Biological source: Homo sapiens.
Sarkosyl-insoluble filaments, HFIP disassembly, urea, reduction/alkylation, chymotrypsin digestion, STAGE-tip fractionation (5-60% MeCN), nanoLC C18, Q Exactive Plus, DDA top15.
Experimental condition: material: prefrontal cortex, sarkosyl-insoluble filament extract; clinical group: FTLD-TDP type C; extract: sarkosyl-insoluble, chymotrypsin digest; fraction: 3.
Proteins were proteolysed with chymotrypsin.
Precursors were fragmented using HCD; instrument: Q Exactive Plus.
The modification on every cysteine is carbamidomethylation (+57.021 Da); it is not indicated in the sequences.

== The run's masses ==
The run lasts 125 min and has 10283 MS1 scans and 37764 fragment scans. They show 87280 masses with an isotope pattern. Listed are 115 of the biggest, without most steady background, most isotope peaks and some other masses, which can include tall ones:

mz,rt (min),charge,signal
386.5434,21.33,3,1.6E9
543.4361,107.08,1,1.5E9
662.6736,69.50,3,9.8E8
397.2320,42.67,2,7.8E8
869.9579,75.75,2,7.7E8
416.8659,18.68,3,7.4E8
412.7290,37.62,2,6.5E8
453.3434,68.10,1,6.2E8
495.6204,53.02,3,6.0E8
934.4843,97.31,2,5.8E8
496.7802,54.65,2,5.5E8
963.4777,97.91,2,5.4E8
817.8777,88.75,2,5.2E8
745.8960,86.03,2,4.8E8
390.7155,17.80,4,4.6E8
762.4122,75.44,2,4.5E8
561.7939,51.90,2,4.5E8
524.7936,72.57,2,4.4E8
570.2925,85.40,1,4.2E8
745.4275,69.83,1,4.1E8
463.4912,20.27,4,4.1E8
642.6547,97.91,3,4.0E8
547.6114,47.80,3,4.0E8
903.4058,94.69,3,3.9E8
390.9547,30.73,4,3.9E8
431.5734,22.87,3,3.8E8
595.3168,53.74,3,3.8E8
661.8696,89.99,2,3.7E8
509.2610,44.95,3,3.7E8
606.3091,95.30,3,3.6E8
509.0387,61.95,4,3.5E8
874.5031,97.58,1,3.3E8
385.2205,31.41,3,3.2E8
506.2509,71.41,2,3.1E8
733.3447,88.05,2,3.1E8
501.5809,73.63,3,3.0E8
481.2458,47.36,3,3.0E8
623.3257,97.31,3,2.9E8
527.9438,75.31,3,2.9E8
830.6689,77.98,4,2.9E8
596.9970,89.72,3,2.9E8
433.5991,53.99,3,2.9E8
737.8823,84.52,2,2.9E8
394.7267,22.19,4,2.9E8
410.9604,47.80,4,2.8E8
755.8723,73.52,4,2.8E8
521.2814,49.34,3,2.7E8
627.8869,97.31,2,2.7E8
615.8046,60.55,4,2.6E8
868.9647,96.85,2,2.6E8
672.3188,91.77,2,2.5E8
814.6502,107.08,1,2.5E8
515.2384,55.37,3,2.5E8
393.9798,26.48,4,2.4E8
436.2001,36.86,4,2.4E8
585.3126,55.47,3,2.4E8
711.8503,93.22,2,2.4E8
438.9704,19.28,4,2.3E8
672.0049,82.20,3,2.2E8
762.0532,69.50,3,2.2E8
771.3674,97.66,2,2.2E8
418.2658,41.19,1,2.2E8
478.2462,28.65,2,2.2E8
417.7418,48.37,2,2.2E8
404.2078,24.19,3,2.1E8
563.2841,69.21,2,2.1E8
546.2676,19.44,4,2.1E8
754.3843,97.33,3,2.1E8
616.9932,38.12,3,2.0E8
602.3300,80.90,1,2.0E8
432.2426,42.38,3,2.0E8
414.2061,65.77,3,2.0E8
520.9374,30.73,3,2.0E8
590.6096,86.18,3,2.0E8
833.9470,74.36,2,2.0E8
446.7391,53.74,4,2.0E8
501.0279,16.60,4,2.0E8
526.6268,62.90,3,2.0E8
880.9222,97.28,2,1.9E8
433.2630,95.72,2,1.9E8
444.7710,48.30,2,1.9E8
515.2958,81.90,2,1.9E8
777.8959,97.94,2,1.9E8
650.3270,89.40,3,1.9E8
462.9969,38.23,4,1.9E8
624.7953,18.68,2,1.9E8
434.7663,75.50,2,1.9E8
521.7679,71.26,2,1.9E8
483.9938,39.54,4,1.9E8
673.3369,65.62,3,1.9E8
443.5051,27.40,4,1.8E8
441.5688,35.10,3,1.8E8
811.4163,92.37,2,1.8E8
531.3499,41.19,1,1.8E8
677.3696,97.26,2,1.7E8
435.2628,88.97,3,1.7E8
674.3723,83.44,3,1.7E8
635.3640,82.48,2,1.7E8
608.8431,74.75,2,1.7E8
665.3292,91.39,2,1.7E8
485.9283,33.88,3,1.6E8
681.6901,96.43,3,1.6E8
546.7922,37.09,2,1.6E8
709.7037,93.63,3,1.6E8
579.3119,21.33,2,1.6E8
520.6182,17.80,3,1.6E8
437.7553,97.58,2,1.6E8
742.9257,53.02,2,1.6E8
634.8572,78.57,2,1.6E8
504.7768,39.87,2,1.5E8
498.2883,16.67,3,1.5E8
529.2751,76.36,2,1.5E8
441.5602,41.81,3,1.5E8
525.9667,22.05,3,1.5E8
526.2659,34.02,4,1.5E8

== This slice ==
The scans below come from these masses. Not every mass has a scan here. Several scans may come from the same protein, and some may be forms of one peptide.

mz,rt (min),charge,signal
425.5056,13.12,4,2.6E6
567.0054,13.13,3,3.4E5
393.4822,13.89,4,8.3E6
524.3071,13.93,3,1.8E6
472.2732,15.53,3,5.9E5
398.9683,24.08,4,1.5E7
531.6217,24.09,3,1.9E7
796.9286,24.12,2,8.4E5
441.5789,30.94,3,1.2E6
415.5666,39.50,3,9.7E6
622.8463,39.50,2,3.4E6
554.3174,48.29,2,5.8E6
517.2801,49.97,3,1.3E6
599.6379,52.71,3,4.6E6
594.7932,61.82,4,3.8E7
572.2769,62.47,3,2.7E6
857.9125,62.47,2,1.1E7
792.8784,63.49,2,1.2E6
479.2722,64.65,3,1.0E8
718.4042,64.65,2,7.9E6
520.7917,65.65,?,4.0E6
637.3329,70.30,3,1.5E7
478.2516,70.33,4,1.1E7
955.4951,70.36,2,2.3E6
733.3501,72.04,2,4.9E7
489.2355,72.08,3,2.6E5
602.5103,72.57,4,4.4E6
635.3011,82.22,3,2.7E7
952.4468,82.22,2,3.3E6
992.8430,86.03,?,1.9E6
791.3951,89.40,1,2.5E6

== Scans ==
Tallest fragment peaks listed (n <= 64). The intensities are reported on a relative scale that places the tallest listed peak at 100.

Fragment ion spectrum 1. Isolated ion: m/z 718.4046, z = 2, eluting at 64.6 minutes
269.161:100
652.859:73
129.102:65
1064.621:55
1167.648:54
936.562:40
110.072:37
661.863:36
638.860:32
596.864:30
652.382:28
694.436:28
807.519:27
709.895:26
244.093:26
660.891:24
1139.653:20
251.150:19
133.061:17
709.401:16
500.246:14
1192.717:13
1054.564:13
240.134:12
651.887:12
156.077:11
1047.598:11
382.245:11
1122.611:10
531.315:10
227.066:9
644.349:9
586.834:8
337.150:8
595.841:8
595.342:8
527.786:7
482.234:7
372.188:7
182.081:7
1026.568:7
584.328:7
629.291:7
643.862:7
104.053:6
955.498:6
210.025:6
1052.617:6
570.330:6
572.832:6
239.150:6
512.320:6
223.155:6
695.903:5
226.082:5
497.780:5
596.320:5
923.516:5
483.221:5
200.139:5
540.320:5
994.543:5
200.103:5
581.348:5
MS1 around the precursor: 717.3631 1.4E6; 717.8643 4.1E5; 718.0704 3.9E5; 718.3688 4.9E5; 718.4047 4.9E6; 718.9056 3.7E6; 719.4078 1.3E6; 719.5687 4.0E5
Labelled peaks: 110.072 (Imm-H), 226.082 (b2-H2O), 227.066 (b2-NH3), 244.093 (b2), 251.150 (y2-H2O), 269.161 (y2), 372.188 (b3), 382.245 (y3), 482.234 (b4-H2O), 483.221 (b4-NH3), 500.246 (b4), 527.786 (b9 2+), 584.328 (b10 2+), 596.864 (y10 2+), 629.291 (b5), 644.349 (b11-NH3 2+), 651.887 (y11-H2O 2+), 652.382 (y11-NH3 2+), 652.859 (b11 2+), 660.891 (y11 2+), 694.436 (y6), 709.401 (p-H2O 2+), 709.895 (p-NH3 2+), 807.519 (y7), 936.562 (y8), 955.498 (b8), 1026.568 (a9), 1047.598 (y9-NH3), 1054.564 (b9), 1064.621 (y9), 1139.653 (a10), 1167.648 (b10), 1192.717 (y10)
Proposed peptide: DQKQELGRVIHL [very high]

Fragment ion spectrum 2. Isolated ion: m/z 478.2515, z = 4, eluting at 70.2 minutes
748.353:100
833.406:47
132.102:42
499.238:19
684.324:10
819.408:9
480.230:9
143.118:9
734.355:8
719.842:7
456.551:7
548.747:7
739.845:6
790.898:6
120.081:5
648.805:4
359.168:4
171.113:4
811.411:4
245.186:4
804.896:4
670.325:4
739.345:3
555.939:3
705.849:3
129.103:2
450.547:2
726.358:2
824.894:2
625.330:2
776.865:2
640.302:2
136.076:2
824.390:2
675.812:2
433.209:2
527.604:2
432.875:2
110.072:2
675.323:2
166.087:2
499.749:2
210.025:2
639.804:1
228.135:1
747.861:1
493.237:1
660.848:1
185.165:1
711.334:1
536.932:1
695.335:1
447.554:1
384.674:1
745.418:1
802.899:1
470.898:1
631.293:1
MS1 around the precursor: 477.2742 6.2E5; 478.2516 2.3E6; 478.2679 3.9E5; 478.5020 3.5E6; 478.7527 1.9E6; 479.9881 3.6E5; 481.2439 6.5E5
Labelled peaks: 110.072 (Imm-H), 132.102 (y1), 143.118 (internal-GI-CO), 171.113 (internal-GI), 228.135 (internal-GIG), 245.186 (y2), 359.168 (b3), 384.674 (b7 2+), 432.875 (b12 3+), 433.209 (b12 3+ 13C), 456.551 (b13 3+), 480.230 (b14 3+), 499.238 (b15 3+), 536.932 (b16 3+), 548.747 (b10 2+), 555.939 (b17 3+), 639.804 (b12-H2O 2+), 640.302 (b12-H2O 2+ 13C), 648.805 (b12 2+), 675.323 (b13-H2O 2+), 675.812 (b13-NH3 2+), 684.324 (b13 2+), 711.334 (b14-NH3 2+), 719.842 (b14 2+), 739.345 (b15-H2O 2+), 739.845 (b15-NH3 2+), 748.353 (b15 2+), 804.896 (b16 2+), 824.894 (b17-NH3 2+), 833.406 (b17 2+)
Proposed peptide: SRDSQGHGRDLSAAGIGLL [very high]

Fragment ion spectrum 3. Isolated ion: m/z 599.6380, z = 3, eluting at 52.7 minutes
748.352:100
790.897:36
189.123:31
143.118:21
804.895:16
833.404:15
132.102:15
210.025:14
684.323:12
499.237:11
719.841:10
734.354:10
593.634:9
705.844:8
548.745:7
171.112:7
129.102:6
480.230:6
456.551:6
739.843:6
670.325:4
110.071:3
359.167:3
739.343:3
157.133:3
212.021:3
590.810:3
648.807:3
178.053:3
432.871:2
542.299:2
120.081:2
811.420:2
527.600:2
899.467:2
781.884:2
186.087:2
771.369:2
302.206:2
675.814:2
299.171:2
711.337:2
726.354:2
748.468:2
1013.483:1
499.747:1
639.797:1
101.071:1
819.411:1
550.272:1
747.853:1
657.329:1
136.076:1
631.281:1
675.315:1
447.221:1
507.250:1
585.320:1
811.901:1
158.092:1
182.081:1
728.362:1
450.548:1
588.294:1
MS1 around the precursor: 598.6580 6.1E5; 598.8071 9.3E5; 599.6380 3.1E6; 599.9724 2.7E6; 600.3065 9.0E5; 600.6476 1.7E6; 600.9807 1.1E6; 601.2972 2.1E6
Compared with scan 2, this peptide measures about 113.08 Da lighter. The peaks in common include scan 2's b10 2+, b12 2+, b13 2+, b14 2+, b15 2+, b16 2+, b17 2+ and y1.
Labelled peaks: 101.071 (Imm-Q), 110.071 (Imm-H), 132.102 (y1), 158.092 (internal-QG-CO), 171.112 (y2-H2O), 186.087 (internal-QG), 189.123 (y2), 299.171 (internal-AGIG), 302.206 (y3), 359.167 (b3), 548.745 (b10 2+), 593.634 (p-H2O 3+), 631.281 (b6), 639.797 (b12-H2O 2+), 648.807 (b12 2+), 675.315 (b13-H2O 2+), 675.814 (b13-NH3 2+), 684.323 (b13 2+), 719.841 (b14 2+), 739.343 (b15-H2O 2+), 739.843 (b15-NH3 2+), 748.352 (b15 2+), 804.895 (b16 2+), 833.404 (b17 2+)
Proposed peptide: SRDSQGHGRDLSAAGIGL [very high]

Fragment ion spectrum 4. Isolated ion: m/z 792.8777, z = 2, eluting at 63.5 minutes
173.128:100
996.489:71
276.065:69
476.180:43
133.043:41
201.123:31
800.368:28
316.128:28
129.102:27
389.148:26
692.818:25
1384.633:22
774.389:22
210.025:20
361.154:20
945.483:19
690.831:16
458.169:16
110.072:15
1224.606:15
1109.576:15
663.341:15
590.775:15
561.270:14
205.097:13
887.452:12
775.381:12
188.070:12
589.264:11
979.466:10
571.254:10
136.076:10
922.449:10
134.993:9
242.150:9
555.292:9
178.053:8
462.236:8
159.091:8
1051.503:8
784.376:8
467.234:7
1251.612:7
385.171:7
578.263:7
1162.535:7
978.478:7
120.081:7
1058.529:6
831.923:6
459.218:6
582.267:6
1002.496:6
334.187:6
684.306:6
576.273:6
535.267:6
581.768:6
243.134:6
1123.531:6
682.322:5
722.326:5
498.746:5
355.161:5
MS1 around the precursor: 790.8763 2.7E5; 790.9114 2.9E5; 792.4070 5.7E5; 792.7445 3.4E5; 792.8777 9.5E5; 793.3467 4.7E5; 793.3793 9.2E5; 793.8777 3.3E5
Labelled peaks: 110.072 (Imm-H), 133.043 (Imm-C(cam)), 159.091 (Imm-W), 173.128 (a2), 201.123 (b2), 205.097 (y1), 276.065 (internal-CD), 316.128 (y2-H2O), 334.187 (internal-PVH), 361.154 (b3), 389.148 (internal-ICD), 458.169 (b4-H2O), 459.218 (internal-SNKE), 462.236 (y3), 467.234 (internal-HSNK), 476.180 (b4), 498.746 (y8 2+), 555.292 (y9 2+), 561.270 (a5), 571.254 (b5-H2O), 576.273 (y4), 589.264 (b5), 682.322 (b12-NH3 2+), 684.306 (y11-NH3 2+), 690.831 (b12 2+), 692.818 (y11 2+), 800.368 (y6), 922.449 (b8), 978.478 (y8-H2O), 979.466 (y8-NH3), 996.489 (y8), 1109.576 (y9), 1123.531 (b10), 1224.606 (y10), 1251.612 (b11), 1384.633 (y11)
Proposed peptide: SICDLPVHSNKEW [very high]

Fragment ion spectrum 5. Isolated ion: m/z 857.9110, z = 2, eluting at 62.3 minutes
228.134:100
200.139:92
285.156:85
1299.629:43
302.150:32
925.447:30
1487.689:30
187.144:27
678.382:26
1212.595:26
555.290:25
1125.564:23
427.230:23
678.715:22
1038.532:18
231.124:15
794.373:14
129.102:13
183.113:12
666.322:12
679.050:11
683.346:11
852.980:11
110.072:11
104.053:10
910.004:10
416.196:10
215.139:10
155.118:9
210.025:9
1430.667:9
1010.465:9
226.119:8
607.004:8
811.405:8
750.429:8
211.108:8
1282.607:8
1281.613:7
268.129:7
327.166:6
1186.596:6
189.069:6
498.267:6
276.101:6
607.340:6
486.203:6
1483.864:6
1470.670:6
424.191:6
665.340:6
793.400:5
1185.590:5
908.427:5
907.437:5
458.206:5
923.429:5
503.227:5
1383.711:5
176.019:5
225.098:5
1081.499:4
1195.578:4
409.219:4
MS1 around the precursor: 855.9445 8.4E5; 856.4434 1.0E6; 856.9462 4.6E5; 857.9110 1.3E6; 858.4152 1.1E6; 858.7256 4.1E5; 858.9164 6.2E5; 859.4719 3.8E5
Labelled peaks: 104.053 (Imm-M), 110.072 (Imm-H), 189.069 (internal-GM), 200.139 (a2), 211.108 (b2-NH3), 225.098 (internal-HS), 228.134 (b2), 268.129 (b3-NH3), 276.101 (internal-GMS), 285.156 (b3), 409.219 (y4-H2O), 416.196 (b4), 427.230 (y4), 486.203 (b5-NH3), 498.267 (y5), 503.227 (b5), 555.290 (y6), 665.340 (y7-H2O), 666.322 (y7-NH3), 683.346 (y7), 793.400 (y8-H2O), 794.373 (y8-NH3), 811.405 (y8), 907.437 (y9-H2O), 908.427 (y9-NH3), 925.447 (y9), 1038.532 (y10), 1125.564 (y11), 1195.578 (y12-NH3), 1212.595 (y12), 1281.613 (y13-H2O), 1282.607 (y13-NH3), 1299.629 (y13), 1430.667 (y14), 1470.670 (y15-NH3), 1487.689 (y15)
Proposed peptide: NLGMSSSLNQQGAHSAL [very high]

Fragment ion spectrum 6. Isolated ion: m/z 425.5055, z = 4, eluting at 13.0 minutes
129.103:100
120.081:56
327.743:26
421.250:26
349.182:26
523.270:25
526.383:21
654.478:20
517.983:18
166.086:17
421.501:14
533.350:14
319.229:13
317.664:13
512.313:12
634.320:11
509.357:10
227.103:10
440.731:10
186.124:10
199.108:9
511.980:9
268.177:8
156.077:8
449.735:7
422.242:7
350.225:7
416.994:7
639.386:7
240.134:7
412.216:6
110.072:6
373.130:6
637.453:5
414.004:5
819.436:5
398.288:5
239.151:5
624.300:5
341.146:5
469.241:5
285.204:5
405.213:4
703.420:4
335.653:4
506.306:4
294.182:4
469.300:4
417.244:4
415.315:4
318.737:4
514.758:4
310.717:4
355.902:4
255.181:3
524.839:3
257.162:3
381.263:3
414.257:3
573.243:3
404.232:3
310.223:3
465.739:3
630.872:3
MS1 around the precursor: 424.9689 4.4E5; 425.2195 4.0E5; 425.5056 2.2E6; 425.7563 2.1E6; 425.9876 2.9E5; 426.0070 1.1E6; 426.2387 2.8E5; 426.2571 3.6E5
Labelled peaks: 120.081 (Imm-F), 166.086 (y1), 186.124 (internal-GK), 199.108 (internal-PE-CO), 227.103 (internal-PE), 255.181 (b4-NH3 2+), 257.162 (internal-QK), 268.177 (b2-NH3), 285.204 (b2), 294.182 (y2), 317.664 (y5 2+), 318.737 (b5-H2O 2+), 319.229 (b5-NH3 2+), 327.743 (b5 2+), 341.146 (internal-PDQ), 349.182 (y9 3+), 355.902 (b9 3+), 381.263 (b3-NH3), 398.288 (b3), 404.232 (y3-H2O), 405.213 (y3-NH3), 421.250 (p-NH3 4+), 421.501 (p-NH3 4+ 13C), 422.242 (y3), 465.739 (y8-H2O 2+), 469.241 (internal-KPDQ), 469.300 (b8 2+), 509.357 (b4-NH3), 511.980 (b13 3+), 512.313 (b13 3+ 13C), 514.758 (y9-NH3 2+), 523.270 (y9 2+), 524.839 (b9-NH3 2+), 526.383 (b4), 533.350 (b9 2+), 624.300 (internal-PEGKPD), 630.872 (b11-NH3 2+), 634.320 (y5), 637.453 (b5-NH3), 639.386 (b11 2+), 654.478 (b5), 703.420 (b12 2+), 819.436 (y7)
Proposed peptide: KRIKKPEGKPDQKF [very high]

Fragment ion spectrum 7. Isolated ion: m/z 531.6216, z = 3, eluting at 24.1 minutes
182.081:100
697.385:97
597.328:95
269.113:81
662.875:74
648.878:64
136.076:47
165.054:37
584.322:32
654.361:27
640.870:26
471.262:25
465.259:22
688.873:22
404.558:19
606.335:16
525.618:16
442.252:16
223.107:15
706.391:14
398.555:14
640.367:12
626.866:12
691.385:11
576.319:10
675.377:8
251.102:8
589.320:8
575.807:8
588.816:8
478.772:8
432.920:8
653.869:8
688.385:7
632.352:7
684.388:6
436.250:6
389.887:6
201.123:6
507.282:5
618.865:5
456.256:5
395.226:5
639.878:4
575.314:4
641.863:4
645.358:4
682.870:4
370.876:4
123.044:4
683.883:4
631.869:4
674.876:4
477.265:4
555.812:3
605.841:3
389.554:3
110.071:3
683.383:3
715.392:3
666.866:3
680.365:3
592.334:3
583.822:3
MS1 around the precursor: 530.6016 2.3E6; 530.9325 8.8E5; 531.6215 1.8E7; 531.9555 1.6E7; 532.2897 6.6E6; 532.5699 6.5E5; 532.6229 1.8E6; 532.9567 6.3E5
Labelled peaks: 136.076 (Imm-Y), 182.081 (y1), 201.123 (internal-LS), 251.102 (y2-H2O), 269.113 (y2), 478.772 (b7 2+), 507.282 (b8 2+), 525.618 (p-H2O 3+), 555.812 (b9 2+), 597.328 (b10-H2O 2+), 606.335 (b10 2+), 653.869 (b11-H2O 2+), 654.361 (b11-NH3 2+), 662.875 (b11 2+), 697.385 (b12-H2O 2+), 706.391 (b12 2+)
Proposed peptide: KRRRTEEGPTLSY [very high]

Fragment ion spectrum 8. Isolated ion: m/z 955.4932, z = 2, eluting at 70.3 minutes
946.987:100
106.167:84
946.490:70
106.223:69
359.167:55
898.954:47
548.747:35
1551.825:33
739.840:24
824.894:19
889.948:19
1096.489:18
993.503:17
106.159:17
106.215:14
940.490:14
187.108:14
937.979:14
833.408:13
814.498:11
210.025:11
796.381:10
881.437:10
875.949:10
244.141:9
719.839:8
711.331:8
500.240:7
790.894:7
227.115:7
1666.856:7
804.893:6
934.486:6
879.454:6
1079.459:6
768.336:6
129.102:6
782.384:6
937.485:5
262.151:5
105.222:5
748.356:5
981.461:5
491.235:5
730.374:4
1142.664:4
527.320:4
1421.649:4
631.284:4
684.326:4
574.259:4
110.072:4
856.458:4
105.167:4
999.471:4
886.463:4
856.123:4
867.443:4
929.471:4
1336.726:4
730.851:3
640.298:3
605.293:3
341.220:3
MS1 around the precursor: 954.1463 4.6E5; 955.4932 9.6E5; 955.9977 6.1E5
The same neutral mass as scan 2, at another charge and at about the same time. The peaks in common include that scan's b3, b10 2+, b13 2+, b14 2+, b15 2+, b16 2+ and b17 2+.
Labelled peaks: 110.072 (Imm-H), 227.115 (b2-NH3), 244.141 (b2), 341.220 (internal-GIGL), 359.167 (b3), 491.235 (b9 2+), 548.747 (b10 2+), 574.259 (b5), 605.293 (b11 2+), 631.284 (b6), 640.298 (b12-NH3 2+), 684.326 (b13 2+), 711.331 (b14-NH3 2+), 719.839 (b14 2+), 739.840 (b15-NH3 2+), 748.356 (b15 2+), 768.336 (b7), 796.381 (b16-NH3 2+), 804.893 (b16 2+), 814.498 (y9), 824.894 (b17-NH3 2+), 833.408 (b17 2+), 881.437 (b18-NH3 2+), 889.948 (b18 2+), 946.490 (p-H2O 2+), 946.987 (p-NH3 2+), 981.461 (b9), 1079.459 (b10-NH3), 1096.489 (b10), 1142.664 (y12), 1336.726 (y14), 1421.649 (b14-NH3), 1551.825 (y16), 1666.856 (y17)
Proposed peptide: SRDSQGHGRDLSAAGIGLL [very high]

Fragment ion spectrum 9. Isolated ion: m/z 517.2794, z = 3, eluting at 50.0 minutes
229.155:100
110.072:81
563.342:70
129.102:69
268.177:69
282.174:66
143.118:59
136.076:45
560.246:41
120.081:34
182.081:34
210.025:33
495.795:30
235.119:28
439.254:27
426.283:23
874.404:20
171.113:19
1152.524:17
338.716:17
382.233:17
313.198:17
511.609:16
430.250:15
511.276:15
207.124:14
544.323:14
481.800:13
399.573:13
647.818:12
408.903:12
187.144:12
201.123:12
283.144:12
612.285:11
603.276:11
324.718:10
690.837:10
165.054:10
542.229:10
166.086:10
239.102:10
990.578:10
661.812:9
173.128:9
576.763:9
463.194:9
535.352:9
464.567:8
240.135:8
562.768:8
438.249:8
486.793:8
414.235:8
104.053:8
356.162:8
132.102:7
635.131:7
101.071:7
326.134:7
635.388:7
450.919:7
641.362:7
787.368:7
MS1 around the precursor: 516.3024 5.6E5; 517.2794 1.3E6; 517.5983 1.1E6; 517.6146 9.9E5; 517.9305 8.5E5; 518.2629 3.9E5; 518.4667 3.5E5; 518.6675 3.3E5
Labelled peaks: 110.072 (Imm-H), 136.076 (Imm-Y), 173.128 (internal-LS-CO), 182.081 (y1), 201.123 (internal-LS), 207.124 (internal-PH-CO), 235.119 (internal-PH), 239.102 (y2), 282.174 (b5 2+), 313.198 (b3), 326.134 (y3), 338.716 (b6 2+), 382.233 (b7 2+), 426.283 (b4), 430.250 (b8-H2O 2+), 439.254 (b8 2+), 463.194 (y4), 486.793 (b9-H2O 2+), 495.795 (b9 2+), 511.276 (p-H2O 3+), 511.609 (p-NH3 3+), 544.323 (b10 2+), 560.246 (y5), 563.342 (b5), 787.368 (y7), 874.404 (y8), 990.578 (b9)
Proposed peptide: GRVIHLSNLPHSGY [very high]

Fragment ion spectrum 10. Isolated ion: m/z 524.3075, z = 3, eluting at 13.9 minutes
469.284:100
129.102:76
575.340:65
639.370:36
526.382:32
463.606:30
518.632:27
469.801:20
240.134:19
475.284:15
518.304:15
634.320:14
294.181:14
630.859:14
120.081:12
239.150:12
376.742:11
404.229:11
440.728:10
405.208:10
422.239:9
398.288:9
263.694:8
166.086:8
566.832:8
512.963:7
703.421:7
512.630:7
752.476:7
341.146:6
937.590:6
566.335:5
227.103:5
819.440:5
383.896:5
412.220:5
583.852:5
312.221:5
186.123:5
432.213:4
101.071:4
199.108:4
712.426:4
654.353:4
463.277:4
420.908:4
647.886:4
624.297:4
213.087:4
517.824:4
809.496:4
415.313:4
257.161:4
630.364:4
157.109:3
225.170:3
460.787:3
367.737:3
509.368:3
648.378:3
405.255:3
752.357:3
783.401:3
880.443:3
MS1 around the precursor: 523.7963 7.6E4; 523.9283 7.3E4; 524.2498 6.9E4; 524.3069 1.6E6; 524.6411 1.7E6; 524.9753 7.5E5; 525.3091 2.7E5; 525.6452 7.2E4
Against scan 6, the neutral mass is about 128.09 Da lighter. Shared peaks include scan 6's y1, y2, y3, y5 and y7. Moved by the same mass, divided by the ion's charge: scan 6's b4 to 398.288 (b3 here), b5 to 526.382 (b4 here), b5 2+ to 263.694 (b4 2+ here), b8 2+ to 405.255 (b7 2+ here), b11 2+ to 575.340 (b10 2+ here).
Labelled peaks: 101.071 (Imm-Q), 120.081 (Imm-F), 166.086 (y1), 186.123 (internal-GK), 199.108 (internal-PE-CO), 213.087 (internal-PD), 227.103 (internal-PE), 257.161 (internal-QK), 263.694 (b4 2+), 294.181 (y2), 312.221 (b5 2+), 341.146 (internal-PDQ), 367.737 (b6-H2O 2+), 376.742 (b6 2+), 398.288 (b3), 404.229 (y3-H2O), 405.208 (y3-NH3), 405.255 (b7 2+), 412.220 (internal-KPEG), 422.239 (y3), 460.787 (b8-NH3 2+), 517.824 (b9 2+), 518.304 (p-H2O 3+), 518.632 (p-NH3 3+), 526.382 (b4), 566.335 (b10-H2O 2+), 566.832 (b10-NH3 2+), 575.340 (b10 2+), 624.297 (internal-PEGKPD), 630.364 (b11-H2O 2+), 630.859 (b11-NH3 2+), 634.320 (y5), 639.370 (b11 2+), 703.421 (b12 2+), 752.476 (b6), 809.496 (b7), 819.440 (y7), 937.590 (b8)
Proposed peptide: RIKKPEGKPDQKF [very high]

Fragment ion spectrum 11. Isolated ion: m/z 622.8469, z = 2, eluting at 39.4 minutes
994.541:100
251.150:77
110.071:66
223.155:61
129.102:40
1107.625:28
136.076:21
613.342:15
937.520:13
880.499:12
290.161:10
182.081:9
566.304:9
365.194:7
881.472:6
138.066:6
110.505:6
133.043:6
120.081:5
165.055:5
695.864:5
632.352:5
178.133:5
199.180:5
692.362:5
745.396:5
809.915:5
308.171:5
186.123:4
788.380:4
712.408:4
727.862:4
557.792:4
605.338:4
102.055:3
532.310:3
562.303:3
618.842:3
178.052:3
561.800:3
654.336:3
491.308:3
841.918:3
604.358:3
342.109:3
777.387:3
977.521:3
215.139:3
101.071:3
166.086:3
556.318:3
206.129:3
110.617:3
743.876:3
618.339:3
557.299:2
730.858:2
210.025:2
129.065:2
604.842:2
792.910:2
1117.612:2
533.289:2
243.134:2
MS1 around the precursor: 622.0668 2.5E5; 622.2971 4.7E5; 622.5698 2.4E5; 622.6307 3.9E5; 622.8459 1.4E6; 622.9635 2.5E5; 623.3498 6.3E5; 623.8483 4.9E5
Labelled peaks: 110.071 (Imm-H), 223.155 (a2), 251.150 (b2), 290.161 (b3-H2O), 308.171 (b3), 365.194 (b4), 556.318 (y5), 557.299 (b12 2+), 604.358 (a7), 613.342 (y6), 632.352 (b7), 712.408 (y7), 880.499 (y9), 937.520 (y10), 977.521 (y11-NH3), 994.541 (y11), 1107.625 (y12)
Proposed peptide: HLGGPAVGPRGNL [very high]

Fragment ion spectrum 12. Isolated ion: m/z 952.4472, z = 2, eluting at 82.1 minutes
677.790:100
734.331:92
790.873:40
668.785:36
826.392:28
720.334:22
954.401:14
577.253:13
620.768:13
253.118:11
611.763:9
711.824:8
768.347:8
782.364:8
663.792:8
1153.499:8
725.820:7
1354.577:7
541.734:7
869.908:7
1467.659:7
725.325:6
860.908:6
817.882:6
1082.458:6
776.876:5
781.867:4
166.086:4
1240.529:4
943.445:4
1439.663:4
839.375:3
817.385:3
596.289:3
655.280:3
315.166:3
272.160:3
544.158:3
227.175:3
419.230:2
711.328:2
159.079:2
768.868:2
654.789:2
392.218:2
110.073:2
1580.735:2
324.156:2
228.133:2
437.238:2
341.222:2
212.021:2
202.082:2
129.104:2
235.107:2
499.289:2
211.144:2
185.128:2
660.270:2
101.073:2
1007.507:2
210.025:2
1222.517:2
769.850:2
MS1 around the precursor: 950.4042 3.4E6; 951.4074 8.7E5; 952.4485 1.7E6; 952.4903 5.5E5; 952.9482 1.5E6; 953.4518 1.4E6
Labelled peaks: 110.073 (Imm-H), 166.086 (y1), 185.128 (internal-LA), 202.082 (internal-SN), 227.175 (internal-IL), 228.133 (internal-NI), 235.107 (y2-H2O), 253.118 (y2), 272.160 (internal-LAS), 315.166 (internal-SNI), 324.156 (y3), 419.230 (y4-H2O), 437.238 (y4), 541.734 (b10 2+), 577.253 (b11 2+), 596.289 (b5), 611.763 (b12-H2O 2+), 620.768 (b12 2+), 668.785 (b13-H2O 2+), 677.790 (b13 2+), 725.325 (b14-H2O 2+), 725.820 (b14-NH3 2+), 734.331 (b14 2+), 781.867 (b15-H2O 2+), 782.364 (b15-NH3 2+), 790.873 (b15 2+), 817.385 (b16-H2O 2+), 817.882 (b16-NH3 2+), 826.392 (b16 2+), 839.375 (b8), 860.908 (b17-H2O 2+), 869.908 (b17 2+), 943.445 (p-H2O 2+), 954.401 (b9), 1082.458 (b10), 1153.499 (b11), 1222.517 (b12-H2O), 1240.529 (b12), 1354.577 (b13), 1439.663 (a14), 1467.659 (b14), 1580.735 (b15)
Proposed peptide: SSQHRGDADQASNILASF [very high]

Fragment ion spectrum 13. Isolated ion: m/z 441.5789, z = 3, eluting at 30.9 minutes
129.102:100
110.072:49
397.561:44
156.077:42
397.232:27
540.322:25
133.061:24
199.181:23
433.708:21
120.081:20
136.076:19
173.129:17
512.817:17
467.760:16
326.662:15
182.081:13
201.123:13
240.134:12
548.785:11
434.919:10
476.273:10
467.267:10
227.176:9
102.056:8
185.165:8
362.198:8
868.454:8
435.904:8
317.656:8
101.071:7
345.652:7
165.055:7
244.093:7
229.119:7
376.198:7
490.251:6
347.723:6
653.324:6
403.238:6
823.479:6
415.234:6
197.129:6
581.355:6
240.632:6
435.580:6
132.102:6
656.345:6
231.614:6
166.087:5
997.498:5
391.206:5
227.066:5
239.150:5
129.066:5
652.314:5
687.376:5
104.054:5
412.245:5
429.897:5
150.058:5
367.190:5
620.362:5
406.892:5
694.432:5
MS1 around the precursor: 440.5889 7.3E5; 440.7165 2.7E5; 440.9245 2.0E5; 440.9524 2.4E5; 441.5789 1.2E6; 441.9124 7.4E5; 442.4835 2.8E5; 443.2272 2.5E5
Against scan 1, the neutral mass is about 113.08 Da lighter. The peaks in common include scan 1's b2. Shifted by that mass, divided by the ion's charge: scan 1's y2 to 156.077 (y1 here), y6 to 581.355 (y5 here), y7 to 694.432 (y6 here), y8 to 823.479 (y7 here), y10 2+ to 540.322 (y9 2+ here).
Labelled peaks: 101.071 (Imm-Q), 102.056 (Imm-E), 110.072 (Imm-H), 156.077 (y1), 227.066 (b2-NH3), 244.093 (b2), 347.723 (y6 2+), 403.238 (y7-H2O 2+), 412.245 (y7 2+), 435.580 (p-H2O 3+), 435.904 (p-NH3 3+), 467.267 (y8-H2O 2+), 467.760 (y8-NH3 2+), 476.273 (y8 2+), 540.322 (y9 2+), 581.355 (y5), 694.432 (y6), 823.479 (y7)
Proposed peptide: DQKQELGRVIH [very high]

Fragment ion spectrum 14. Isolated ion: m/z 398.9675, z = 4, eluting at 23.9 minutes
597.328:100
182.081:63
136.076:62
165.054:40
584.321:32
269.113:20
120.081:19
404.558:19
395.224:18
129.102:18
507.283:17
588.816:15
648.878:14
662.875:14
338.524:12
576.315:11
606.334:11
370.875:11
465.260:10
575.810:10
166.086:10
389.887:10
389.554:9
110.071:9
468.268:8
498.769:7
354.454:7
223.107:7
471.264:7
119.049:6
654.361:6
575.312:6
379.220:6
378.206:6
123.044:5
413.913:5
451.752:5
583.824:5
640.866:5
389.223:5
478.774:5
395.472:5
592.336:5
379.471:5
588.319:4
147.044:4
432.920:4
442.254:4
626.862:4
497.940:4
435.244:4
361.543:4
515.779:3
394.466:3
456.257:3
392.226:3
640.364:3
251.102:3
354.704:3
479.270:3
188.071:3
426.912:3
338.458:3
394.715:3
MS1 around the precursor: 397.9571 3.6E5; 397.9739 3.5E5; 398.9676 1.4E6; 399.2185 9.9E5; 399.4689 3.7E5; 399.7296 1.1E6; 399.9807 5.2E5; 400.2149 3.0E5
The same neutral mass as scan 7, at another charge and at about the same time. Shared peaks include scan 7's b7 2+, b8 2+, b10 2+, b11 2+, y1 and y2.
Labelled peaks: 136.076 (Imm-Y), 182.081 (y1), 251.102 (y2-H2O), 269.113 (y2), 338.524 (b8 3+), 370.875 (b9 3+), 394.466 (p-H2O 4+), 394.715 (p-NH3 4+), 404.558 (b10 3+), 442.254 (b11 3+), 471.264 (b12 3+), 478.774 (b7 2+), 498.769 (b8-NH3 2+), 507.283 (b8 2+), 597.328 (b10-H2O 2+), 606.334 (b10 2+), 654.361 (b11-NH3 2+), 662.875 (b11 2+)
Proposed peptide: KRRRTEEGPTLSY [very high]

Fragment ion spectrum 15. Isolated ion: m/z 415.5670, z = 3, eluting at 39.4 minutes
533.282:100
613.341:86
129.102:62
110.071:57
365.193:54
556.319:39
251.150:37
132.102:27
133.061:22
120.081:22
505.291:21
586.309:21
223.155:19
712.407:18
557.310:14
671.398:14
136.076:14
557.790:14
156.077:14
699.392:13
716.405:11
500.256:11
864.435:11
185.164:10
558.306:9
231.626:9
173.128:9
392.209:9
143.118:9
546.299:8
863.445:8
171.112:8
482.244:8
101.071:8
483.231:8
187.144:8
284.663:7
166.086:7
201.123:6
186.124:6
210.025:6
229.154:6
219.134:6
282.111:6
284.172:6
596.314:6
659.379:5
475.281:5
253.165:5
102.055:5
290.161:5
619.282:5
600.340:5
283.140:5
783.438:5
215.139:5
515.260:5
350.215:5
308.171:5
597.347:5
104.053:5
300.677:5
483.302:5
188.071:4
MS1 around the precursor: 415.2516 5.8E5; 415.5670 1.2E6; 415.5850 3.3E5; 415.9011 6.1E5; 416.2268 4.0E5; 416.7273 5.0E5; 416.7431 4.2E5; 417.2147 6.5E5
Same neutral mass as scan 11, at another charge and at about the same time. Shared peaks include that scan's b2, b3, b4, y5, y6 and y7.
Labelled peaks: 110.071 (Imm-H), 132.102 (y1), 143.118 (internal-LG-CO), 171.112 (internal-LG), 223.155 (a2), 231.626 (b5 2+), 251.150 (b2), 283.140 (internal-GGPA), 290.161 (b3-H2O), 308.171 (b3), 365.193 (b4), 505.291 (a6), 533.282 (b6), 556.319 (y5), 596.314 (y6-NH3), 613.341 (y6), 712.407 (y7)
Proposed peptide: HLGGPAVGPRGNL [very high]

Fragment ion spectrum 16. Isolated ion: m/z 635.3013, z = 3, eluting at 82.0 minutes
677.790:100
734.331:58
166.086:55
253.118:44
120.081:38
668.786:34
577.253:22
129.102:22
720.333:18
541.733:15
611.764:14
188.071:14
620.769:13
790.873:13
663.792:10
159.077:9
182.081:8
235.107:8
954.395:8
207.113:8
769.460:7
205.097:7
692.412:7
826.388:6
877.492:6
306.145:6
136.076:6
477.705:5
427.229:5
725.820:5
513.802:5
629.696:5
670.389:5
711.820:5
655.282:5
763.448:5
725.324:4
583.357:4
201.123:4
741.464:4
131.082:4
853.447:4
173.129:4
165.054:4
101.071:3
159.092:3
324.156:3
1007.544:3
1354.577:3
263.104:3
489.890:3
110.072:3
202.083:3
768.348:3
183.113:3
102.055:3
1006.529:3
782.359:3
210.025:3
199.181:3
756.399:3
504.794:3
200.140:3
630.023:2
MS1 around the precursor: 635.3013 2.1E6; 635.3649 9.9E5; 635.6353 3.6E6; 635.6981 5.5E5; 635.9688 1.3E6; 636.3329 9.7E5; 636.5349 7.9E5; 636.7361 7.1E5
The same neutral mass as scan 12, at another charge and at about the same time. The peaks in common include scan 12's b13, b13 2+, b14 2+, b15 2+, b16 2+, y1, y2 and y3.
Labelled peaks: 101.071 (Imm-Q), 110.072 (Imm-H), 120.081 (Imm-F), 131.082 (internal-AS-CO), 159.077 (internal-AS), 166.086 (y1), 202.083 (internal-SN), 235.107 (y2-H2O), 253.118 (y2), 306.145 (y3-H2O), 324.156 (y3), 477.705 (b9 2+), 541.733 (b10 2+), 577.253 (b11 2+), 611.764 (b12-H2O 2+), 620.769 (b12 2+), 668.786 (b13-H2O 2+), 677.790 (b13 2+), 725.324 (b14-H2O 2+), 725.820 (b14-NH3 2+), 734.331 (b14 2+), 782.359 (b15-NH3 2+), 790.873 (b15 2+), 826.388 (b16 2+), 954.395 (b9), 1354.577 (b13)
Proposed peptide: SSQHRGDADQASNILASF [very high]
Apparently also in the isolation window: VRLVDSVKENAGTVRIF (3+), giving 583.357 (b5), 670.389 (b6), 692.412 (y6), 763.448 (y7), 769.460 (b7), 877.492 (y8), 1006.529 (y9)

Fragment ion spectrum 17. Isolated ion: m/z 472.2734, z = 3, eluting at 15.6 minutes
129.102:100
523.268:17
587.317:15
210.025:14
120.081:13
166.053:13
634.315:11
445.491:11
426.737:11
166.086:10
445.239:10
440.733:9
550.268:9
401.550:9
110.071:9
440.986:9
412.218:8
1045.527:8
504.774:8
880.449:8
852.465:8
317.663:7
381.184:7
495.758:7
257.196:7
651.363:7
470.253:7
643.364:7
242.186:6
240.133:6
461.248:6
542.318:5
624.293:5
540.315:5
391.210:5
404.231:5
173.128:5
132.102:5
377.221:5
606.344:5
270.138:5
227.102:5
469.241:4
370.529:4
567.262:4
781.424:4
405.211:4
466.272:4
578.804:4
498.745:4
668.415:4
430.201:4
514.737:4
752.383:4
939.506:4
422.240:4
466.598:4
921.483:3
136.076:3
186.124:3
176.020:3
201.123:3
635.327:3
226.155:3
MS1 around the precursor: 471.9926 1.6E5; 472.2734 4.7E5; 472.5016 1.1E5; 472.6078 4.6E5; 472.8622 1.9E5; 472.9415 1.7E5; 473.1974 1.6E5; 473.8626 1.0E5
Compared with scan 10, the neutral mass is about 156.10 Da lighter. Shared peaks include that scan's y1, y3 and y5. Moved by the same mass: scan 10's b3 to 242.186 (b2 here).
Labelled peaks: 120.081 (Imm-F), 166.086 (y1), 242.186 (b2), 317.663 (y5 2+), 404.231 (y3-H2O), 405.211 (y3-NH3), 412.218 (internal-KPEG), 422.240 (y3), 466.272 (p-H2O 3+), 466.598 (p-NH3 3+), 469.241 (internal-KPDQ), 523.268 (y9 2+), 578.804 (y10-NH3 2+), 587.317 (y10 2+), 624.293 (internal-PEGKPD), 634.315 (y5), 651.363 (y11 2+), 1045.527 (y9)
Proposed peptide: IKKPEGKPDQKF [very high]

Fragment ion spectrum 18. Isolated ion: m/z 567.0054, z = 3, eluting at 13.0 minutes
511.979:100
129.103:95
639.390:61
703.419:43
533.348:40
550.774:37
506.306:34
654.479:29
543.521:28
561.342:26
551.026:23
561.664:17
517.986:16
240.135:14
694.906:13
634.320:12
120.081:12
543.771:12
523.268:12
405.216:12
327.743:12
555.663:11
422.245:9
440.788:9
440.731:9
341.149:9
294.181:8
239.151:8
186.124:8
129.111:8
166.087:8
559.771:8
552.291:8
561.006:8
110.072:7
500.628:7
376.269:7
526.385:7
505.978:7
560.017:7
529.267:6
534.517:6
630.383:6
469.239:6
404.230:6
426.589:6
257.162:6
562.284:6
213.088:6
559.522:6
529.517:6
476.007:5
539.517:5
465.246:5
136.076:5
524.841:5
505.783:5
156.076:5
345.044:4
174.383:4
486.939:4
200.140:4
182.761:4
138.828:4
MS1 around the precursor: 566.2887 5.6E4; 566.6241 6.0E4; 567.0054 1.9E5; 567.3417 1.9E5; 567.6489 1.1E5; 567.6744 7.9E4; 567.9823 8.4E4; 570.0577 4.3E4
Same neutral mass as scan 6, in a different charge state and at about the same time. Recurring here: that scan's b9 2+, b11 2+, b12 2+, y1, y2, y3, y5 and y9 2+.
Labelled peaks: 120.081 (Imm-F), 166.087 (y1), 294.181 (y2), 327.743 (b5 2+), 341.149 (internal-PDQ), 376.269 (b6 2+), 404.230 (y3-H2O), 405.216 (y3-NH3), 422.245 (y3), 440.788 (b7 2+), 469.239 (internal-KPDQ), 523.268 (y9 2+), 524.841 (b9-NH3 2+), 526.385 (b4), 533.348 (b9 2+), 561.006 (p-H2O 3+), 630.383 (b11-H2O 2+), 634.320 (y5), 639.390 (b11 2+), 654.479 (b5), 694.906 (b12-NH3 2+), 703.419 (b12 2+)
Proposed peptide: KRIKKPEGKPDQKF [very high]

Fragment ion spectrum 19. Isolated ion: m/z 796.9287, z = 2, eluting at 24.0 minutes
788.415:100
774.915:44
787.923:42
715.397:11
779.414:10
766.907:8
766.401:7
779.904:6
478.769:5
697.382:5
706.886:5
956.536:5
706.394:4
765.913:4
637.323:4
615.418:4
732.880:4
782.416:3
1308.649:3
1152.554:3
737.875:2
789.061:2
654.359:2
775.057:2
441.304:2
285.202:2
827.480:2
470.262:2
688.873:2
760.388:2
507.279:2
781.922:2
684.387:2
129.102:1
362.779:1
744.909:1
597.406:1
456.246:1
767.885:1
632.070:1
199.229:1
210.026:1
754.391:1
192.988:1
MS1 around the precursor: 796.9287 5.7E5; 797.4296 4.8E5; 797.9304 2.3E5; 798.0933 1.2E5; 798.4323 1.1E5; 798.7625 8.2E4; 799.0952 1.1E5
Same neutral mass as scan 7, at another charge and at about the same time. Shared peaks include that scan's b7 2+, b8 2+ and b12 2+.
Labelled peaks: 285.202 (b2), 441.304 (b3), 470.262 (b7-NH3 2+), 478.769 (b7 2+), 507.279 (b8 2+), 597.406 (b4), 637.323 (y6), 654.359 (b11-NH3 2+), 697.382 (b12-H2O 2+), 706.394 (b12 2+), 732.880 (y12 2+), 787.923 (p-H2O 2+), 788.415 (p-NH3 2+), 827.480 (b6), 956.536 (b7), 1152.554 (y10), 1308.649 (y11)
Proposed peptide: KRRRTEEGPTLSY [very high]

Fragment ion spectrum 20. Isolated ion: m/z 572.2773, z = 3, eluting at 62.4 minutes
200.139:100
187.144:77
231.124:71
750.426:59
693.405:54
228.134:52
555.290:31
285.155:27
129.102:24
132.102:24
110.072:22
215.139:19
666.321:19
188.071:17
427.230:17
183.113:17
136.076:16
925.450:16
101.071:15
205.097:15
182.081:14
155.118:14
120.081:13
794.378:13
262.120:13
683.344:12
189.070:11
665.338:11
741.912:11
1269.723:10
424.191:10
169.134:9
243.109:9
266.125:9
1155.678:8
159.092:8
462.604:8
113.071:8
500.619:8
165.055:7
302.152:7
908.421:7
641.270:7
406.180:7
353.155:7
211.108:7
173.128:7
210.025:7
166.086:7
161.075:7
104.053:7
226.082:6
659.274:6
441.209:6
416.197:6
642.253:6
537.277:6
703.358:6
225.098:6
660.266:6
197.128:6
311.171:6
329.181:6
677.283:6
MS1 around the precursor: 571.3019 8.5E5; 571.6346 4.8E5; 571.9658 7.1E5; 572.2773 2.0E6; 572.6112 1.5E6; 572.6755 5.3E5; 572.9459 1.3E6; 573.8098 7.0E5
The same neutral mass as scan 5, at another charge and at about the same time. The peaks in common include that scan's b2, b3, b4, y4, y6, y7 and y9.
Labelled peaks: 101.071 (Imm-Q), 104.053 (Imm-M), 110.072 (Imm-H), 132.102 (y1), 200.139 (a2), 211.108 (b2-NH3), 228.134 (b2), 266.125 (internal-GAH), 285.155 (b3), 302.152 (internal-LGM), 353.155 (internal-GAHS), 416.197 (b4), 427.230 (y4), 537.277 (y6-H2O), 555.290 (y6), 660.266 (b7-NH3), 665.338 (y7-H2O), 666.321 (y7-NH3), 683.344 (y7), 794.378 (y8-NH3), 908.421 (y9-NH3), 925.450 (y9)
Proposed peptide: NLGMSSSLNQQGAHSAL [very high]

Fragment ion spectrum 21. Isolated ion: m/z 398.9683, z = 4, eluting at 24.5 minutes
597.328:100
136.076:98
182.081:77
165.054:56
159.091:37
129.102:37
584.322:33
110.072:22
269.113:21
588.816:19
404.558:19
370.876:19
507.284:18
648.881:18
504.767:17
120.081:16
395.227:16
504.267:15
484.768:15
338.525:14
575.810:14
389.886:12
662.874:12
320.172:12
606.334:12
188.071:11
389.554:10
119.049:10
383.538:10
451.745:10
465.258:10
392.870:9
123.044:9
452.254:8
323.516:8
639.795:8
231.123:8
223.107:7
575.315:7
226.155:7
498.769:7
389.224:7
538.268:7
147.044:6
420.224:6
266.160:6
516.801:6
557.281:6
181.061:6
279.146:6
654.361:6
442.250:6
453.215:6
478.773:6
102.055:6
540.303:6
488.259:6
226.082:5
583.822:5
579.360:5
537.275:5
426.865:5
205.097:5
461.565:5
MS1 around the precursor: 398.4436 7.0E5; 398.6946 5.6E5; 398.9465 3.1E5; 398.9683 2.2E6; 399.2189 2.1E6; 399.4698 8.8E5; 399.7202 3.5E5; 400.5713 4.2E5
The same neutral mass as scan 7, in a different charge state and at about the same time. Shared peaks include scan 7's b7 2+, b8 2+, b10 2+, b11 2+, y1 and y2.
Labelled peaks: 102.055 (Imm-E), 136.076 (Imm-Y), 182.081 (y1), 269.113 (y2), 338.525 (b8 3+), 370.876 (b9 3+), 404.558 (b10 3+), 442.250 (b11 3+), 478.773 (b7 2+), 498.769 (b8-NH3 2+), 507.284 (b8 2+), 597.328 (b10-H2O 2+), 606.334 (b10 2+), 654.361 (b11-NH3 2+), 662.874 (b11 2+)
Proposed peptide: KRRRTEEGPTLSY [very high]

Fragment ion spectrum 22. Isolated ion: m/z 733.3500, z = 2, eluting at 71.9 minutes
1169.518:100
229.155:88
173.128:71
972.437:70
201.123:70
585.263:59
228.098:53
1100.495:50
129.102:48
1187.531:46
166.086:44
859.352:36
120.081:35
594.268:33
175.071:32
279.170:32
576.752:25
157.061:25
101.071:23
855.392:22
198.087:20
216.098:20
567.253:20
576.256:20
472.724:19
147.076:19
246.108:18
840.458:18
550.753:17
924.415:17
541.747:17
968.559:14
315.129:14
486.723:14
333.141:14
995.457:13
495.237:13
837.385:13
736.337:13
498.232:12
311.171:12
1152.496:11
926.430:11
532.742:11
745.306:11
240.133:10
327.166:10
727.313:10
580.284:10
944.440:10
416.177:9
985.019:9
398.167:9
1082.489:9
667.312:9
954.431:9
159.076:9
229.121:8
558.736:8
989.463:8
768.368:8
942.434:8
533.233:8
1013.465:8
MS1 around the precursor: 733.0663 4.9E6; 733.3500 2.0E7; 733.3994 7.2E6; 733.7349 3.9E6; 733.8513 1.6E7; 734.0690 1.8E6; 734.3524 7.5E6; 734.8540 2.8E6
Labelled peaks: 101.071 (Imm-Q), 120.081 (Imm-F), 147.076 (a2), 157.061 (b2-H2O), 159.076 (internal-SA), 166.086 (y1), 173.128 (internal-SI-CO), 175.071 (b2), 198.087 (internal-QS-H2O), 201.123 (internal-SI), 216.098 (internal-QS), 228.098 (b3-H2O), 246.108 (b3), 279.170 (y2), 315.129 (b4-H2O), 333.141 (b4), 416.177 (b5-H2O), 486.723 (b10 2+), 541.747 (b11-H2O 2+), 550.753 (b11 2+), 585.263 (b12-H2O 2+), 594.268 (b12 2+), 745.306 (b8), 859.352 (b9), 944.440 (a10), 954.431 (b10-H2O), 972.437 (b10), 1082.489 (b11-H2O), 1100.495 (b11), 1169.518 (b12-H2O), 1187.531 (b12)
Proposed peptide: SSASTSSHNLQSIF [very high]

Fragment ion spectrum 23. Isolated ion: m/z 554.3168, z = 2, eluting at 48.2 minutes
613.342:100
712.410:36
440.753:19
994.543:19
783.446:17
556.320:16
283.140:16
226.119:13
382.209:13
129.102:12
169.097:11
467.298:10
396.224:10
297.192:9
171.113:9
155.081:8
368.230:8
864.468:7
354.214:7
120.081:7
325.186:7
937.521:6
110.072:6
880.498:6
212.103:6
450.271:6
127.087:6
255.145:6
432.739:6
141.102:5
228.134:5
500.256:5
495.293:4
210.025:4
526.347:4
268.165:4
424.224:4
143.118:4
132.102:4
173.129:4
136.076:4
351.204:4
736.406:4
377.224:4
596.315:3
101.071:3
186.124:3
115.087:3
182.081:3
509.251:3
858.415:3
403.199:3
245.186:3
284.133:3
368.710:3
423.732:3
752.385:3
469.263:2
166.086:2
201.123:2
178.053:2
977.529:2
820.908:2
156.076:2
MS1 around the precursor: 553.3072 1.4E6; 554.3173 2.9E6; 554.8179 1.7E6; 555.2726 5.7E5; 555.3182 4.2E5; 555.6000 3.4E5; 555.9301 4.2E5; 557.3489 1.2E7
Compared with scan 15, this peptide measures about 137.06 Da lighter. The peaks in common include that scan's y1, y5, y6 and y7. Shifted by that mass: that scan's b3 to 171.113 (b2 here), b4 to 228.134 (b3 here), b6 to 396.224 (b5 here).
Labelled peaks: 127.087 (internal-GP-CO), 132.102 (y1), 141.102 (internal-PA-CO), 143.118 (a2), 155.081 (internal-GP), 169.097 (internal-PA), 171.113 (b2), 212.103 (internal-GGP), 226.119 (internal-GPA), 228.134 (b3), 268.165 (internal-PAV), 283.140 (internal-GGPA), 297.192 (a4), 325.186 (b4), 368.230 (a5), 396.224 (b5), 440.753 (y9 2+), 467.298 (a6), 469.263 (y10 2+), 495.293 (b6), 556.320 (y5), 596.315 (y6-NH3), 613.342 (y6), 712.410 (y7), 783.446 (y8), 880.498 (y9), 937.521 (y10), 994.543 (y11)
Proposed peptide: LGGPAVGPRGNL [very high]

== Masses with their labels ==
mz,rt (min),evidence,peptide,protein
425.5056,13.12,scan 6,KRIKKPEGKPDQKF,MATR3
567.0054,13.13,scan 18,KRIKKPEGKPDQKF,MATR3
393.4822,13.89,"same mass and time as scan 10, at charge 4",RIKKPEGKPDQKF,MATR3
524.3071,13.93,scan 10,RIKKPEGKPDQKF,MATR3
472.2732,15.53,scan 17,IKKPEGKPDQKF,MATR3
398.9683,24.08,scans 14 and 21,KRRRTEEGPTLSY,MATR3
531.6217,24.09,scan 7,KRRRTEEGPTLSY,MATR3
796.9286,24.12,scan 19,KRRRTEEGPTLSY,MATR3
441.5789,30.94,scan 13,DQKQELGRVIH,MATR3
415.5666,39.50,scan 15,HLGGPAVGPRGNL,MATR3
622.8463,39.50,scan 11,HLGGPAVGPRGNL,MATR3
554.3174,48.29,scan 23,LGGPAVGPRGNL,MATR3
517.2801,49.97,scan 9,GRVIHLSNLPHSGY,MATR3
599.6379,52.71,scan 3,SRDSQGHGRDLSAAGIGL,MATR3
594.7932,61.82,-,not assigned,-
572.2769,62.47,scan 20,NLGMSSSLNQQGAHSAL,MATR3
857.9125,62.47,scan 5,NLGMSSSLNQQGAHSAL,MATR3
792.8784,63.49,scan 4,SICDLPVHSNKEW,MATR3
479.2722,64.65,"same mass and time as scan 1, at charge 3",DQKQELGRVIHL,MATR3
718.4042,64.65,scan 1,DQKQELGRVIHL,MATR3
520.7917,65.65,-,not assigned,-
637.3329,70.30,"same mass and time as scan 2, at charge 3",SRDSQGHGRDLSAAGIGLL,MATR3
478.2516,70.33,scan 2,SRDSQGHGRDLSAAGIGLL,MATR3
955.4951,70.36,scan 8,SRDSQGHGRDLSAAGIGLL,MATR3
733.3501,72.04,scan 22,SSASTSSHNLQSIF,MATR3
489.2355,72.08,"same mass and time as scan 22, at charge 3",SSASTSSHNLQSIF,MATR3
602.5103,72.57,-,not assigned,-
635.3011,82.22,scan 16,SSQHRGDADQASNILASF,MATR3
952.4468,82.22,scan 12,SSQHRGDADQASNILASF,MATR3
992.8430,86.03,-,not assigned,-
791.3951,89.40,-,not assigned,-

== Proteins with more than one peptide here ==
- Scans 1, 2, 3, 4, 5, 6, 7, 8, 9, 10, 11, 12, 13, 14, 15, 16, 17, 18, 19, 20, 21, 22 and 23: 15 peptides of Matrin-3 (MATR3, P43243). These scans cover residues 11-29, 57-87, 98-115, 146-158, 294-306, 364-376 and 475-508 of its 847 residues.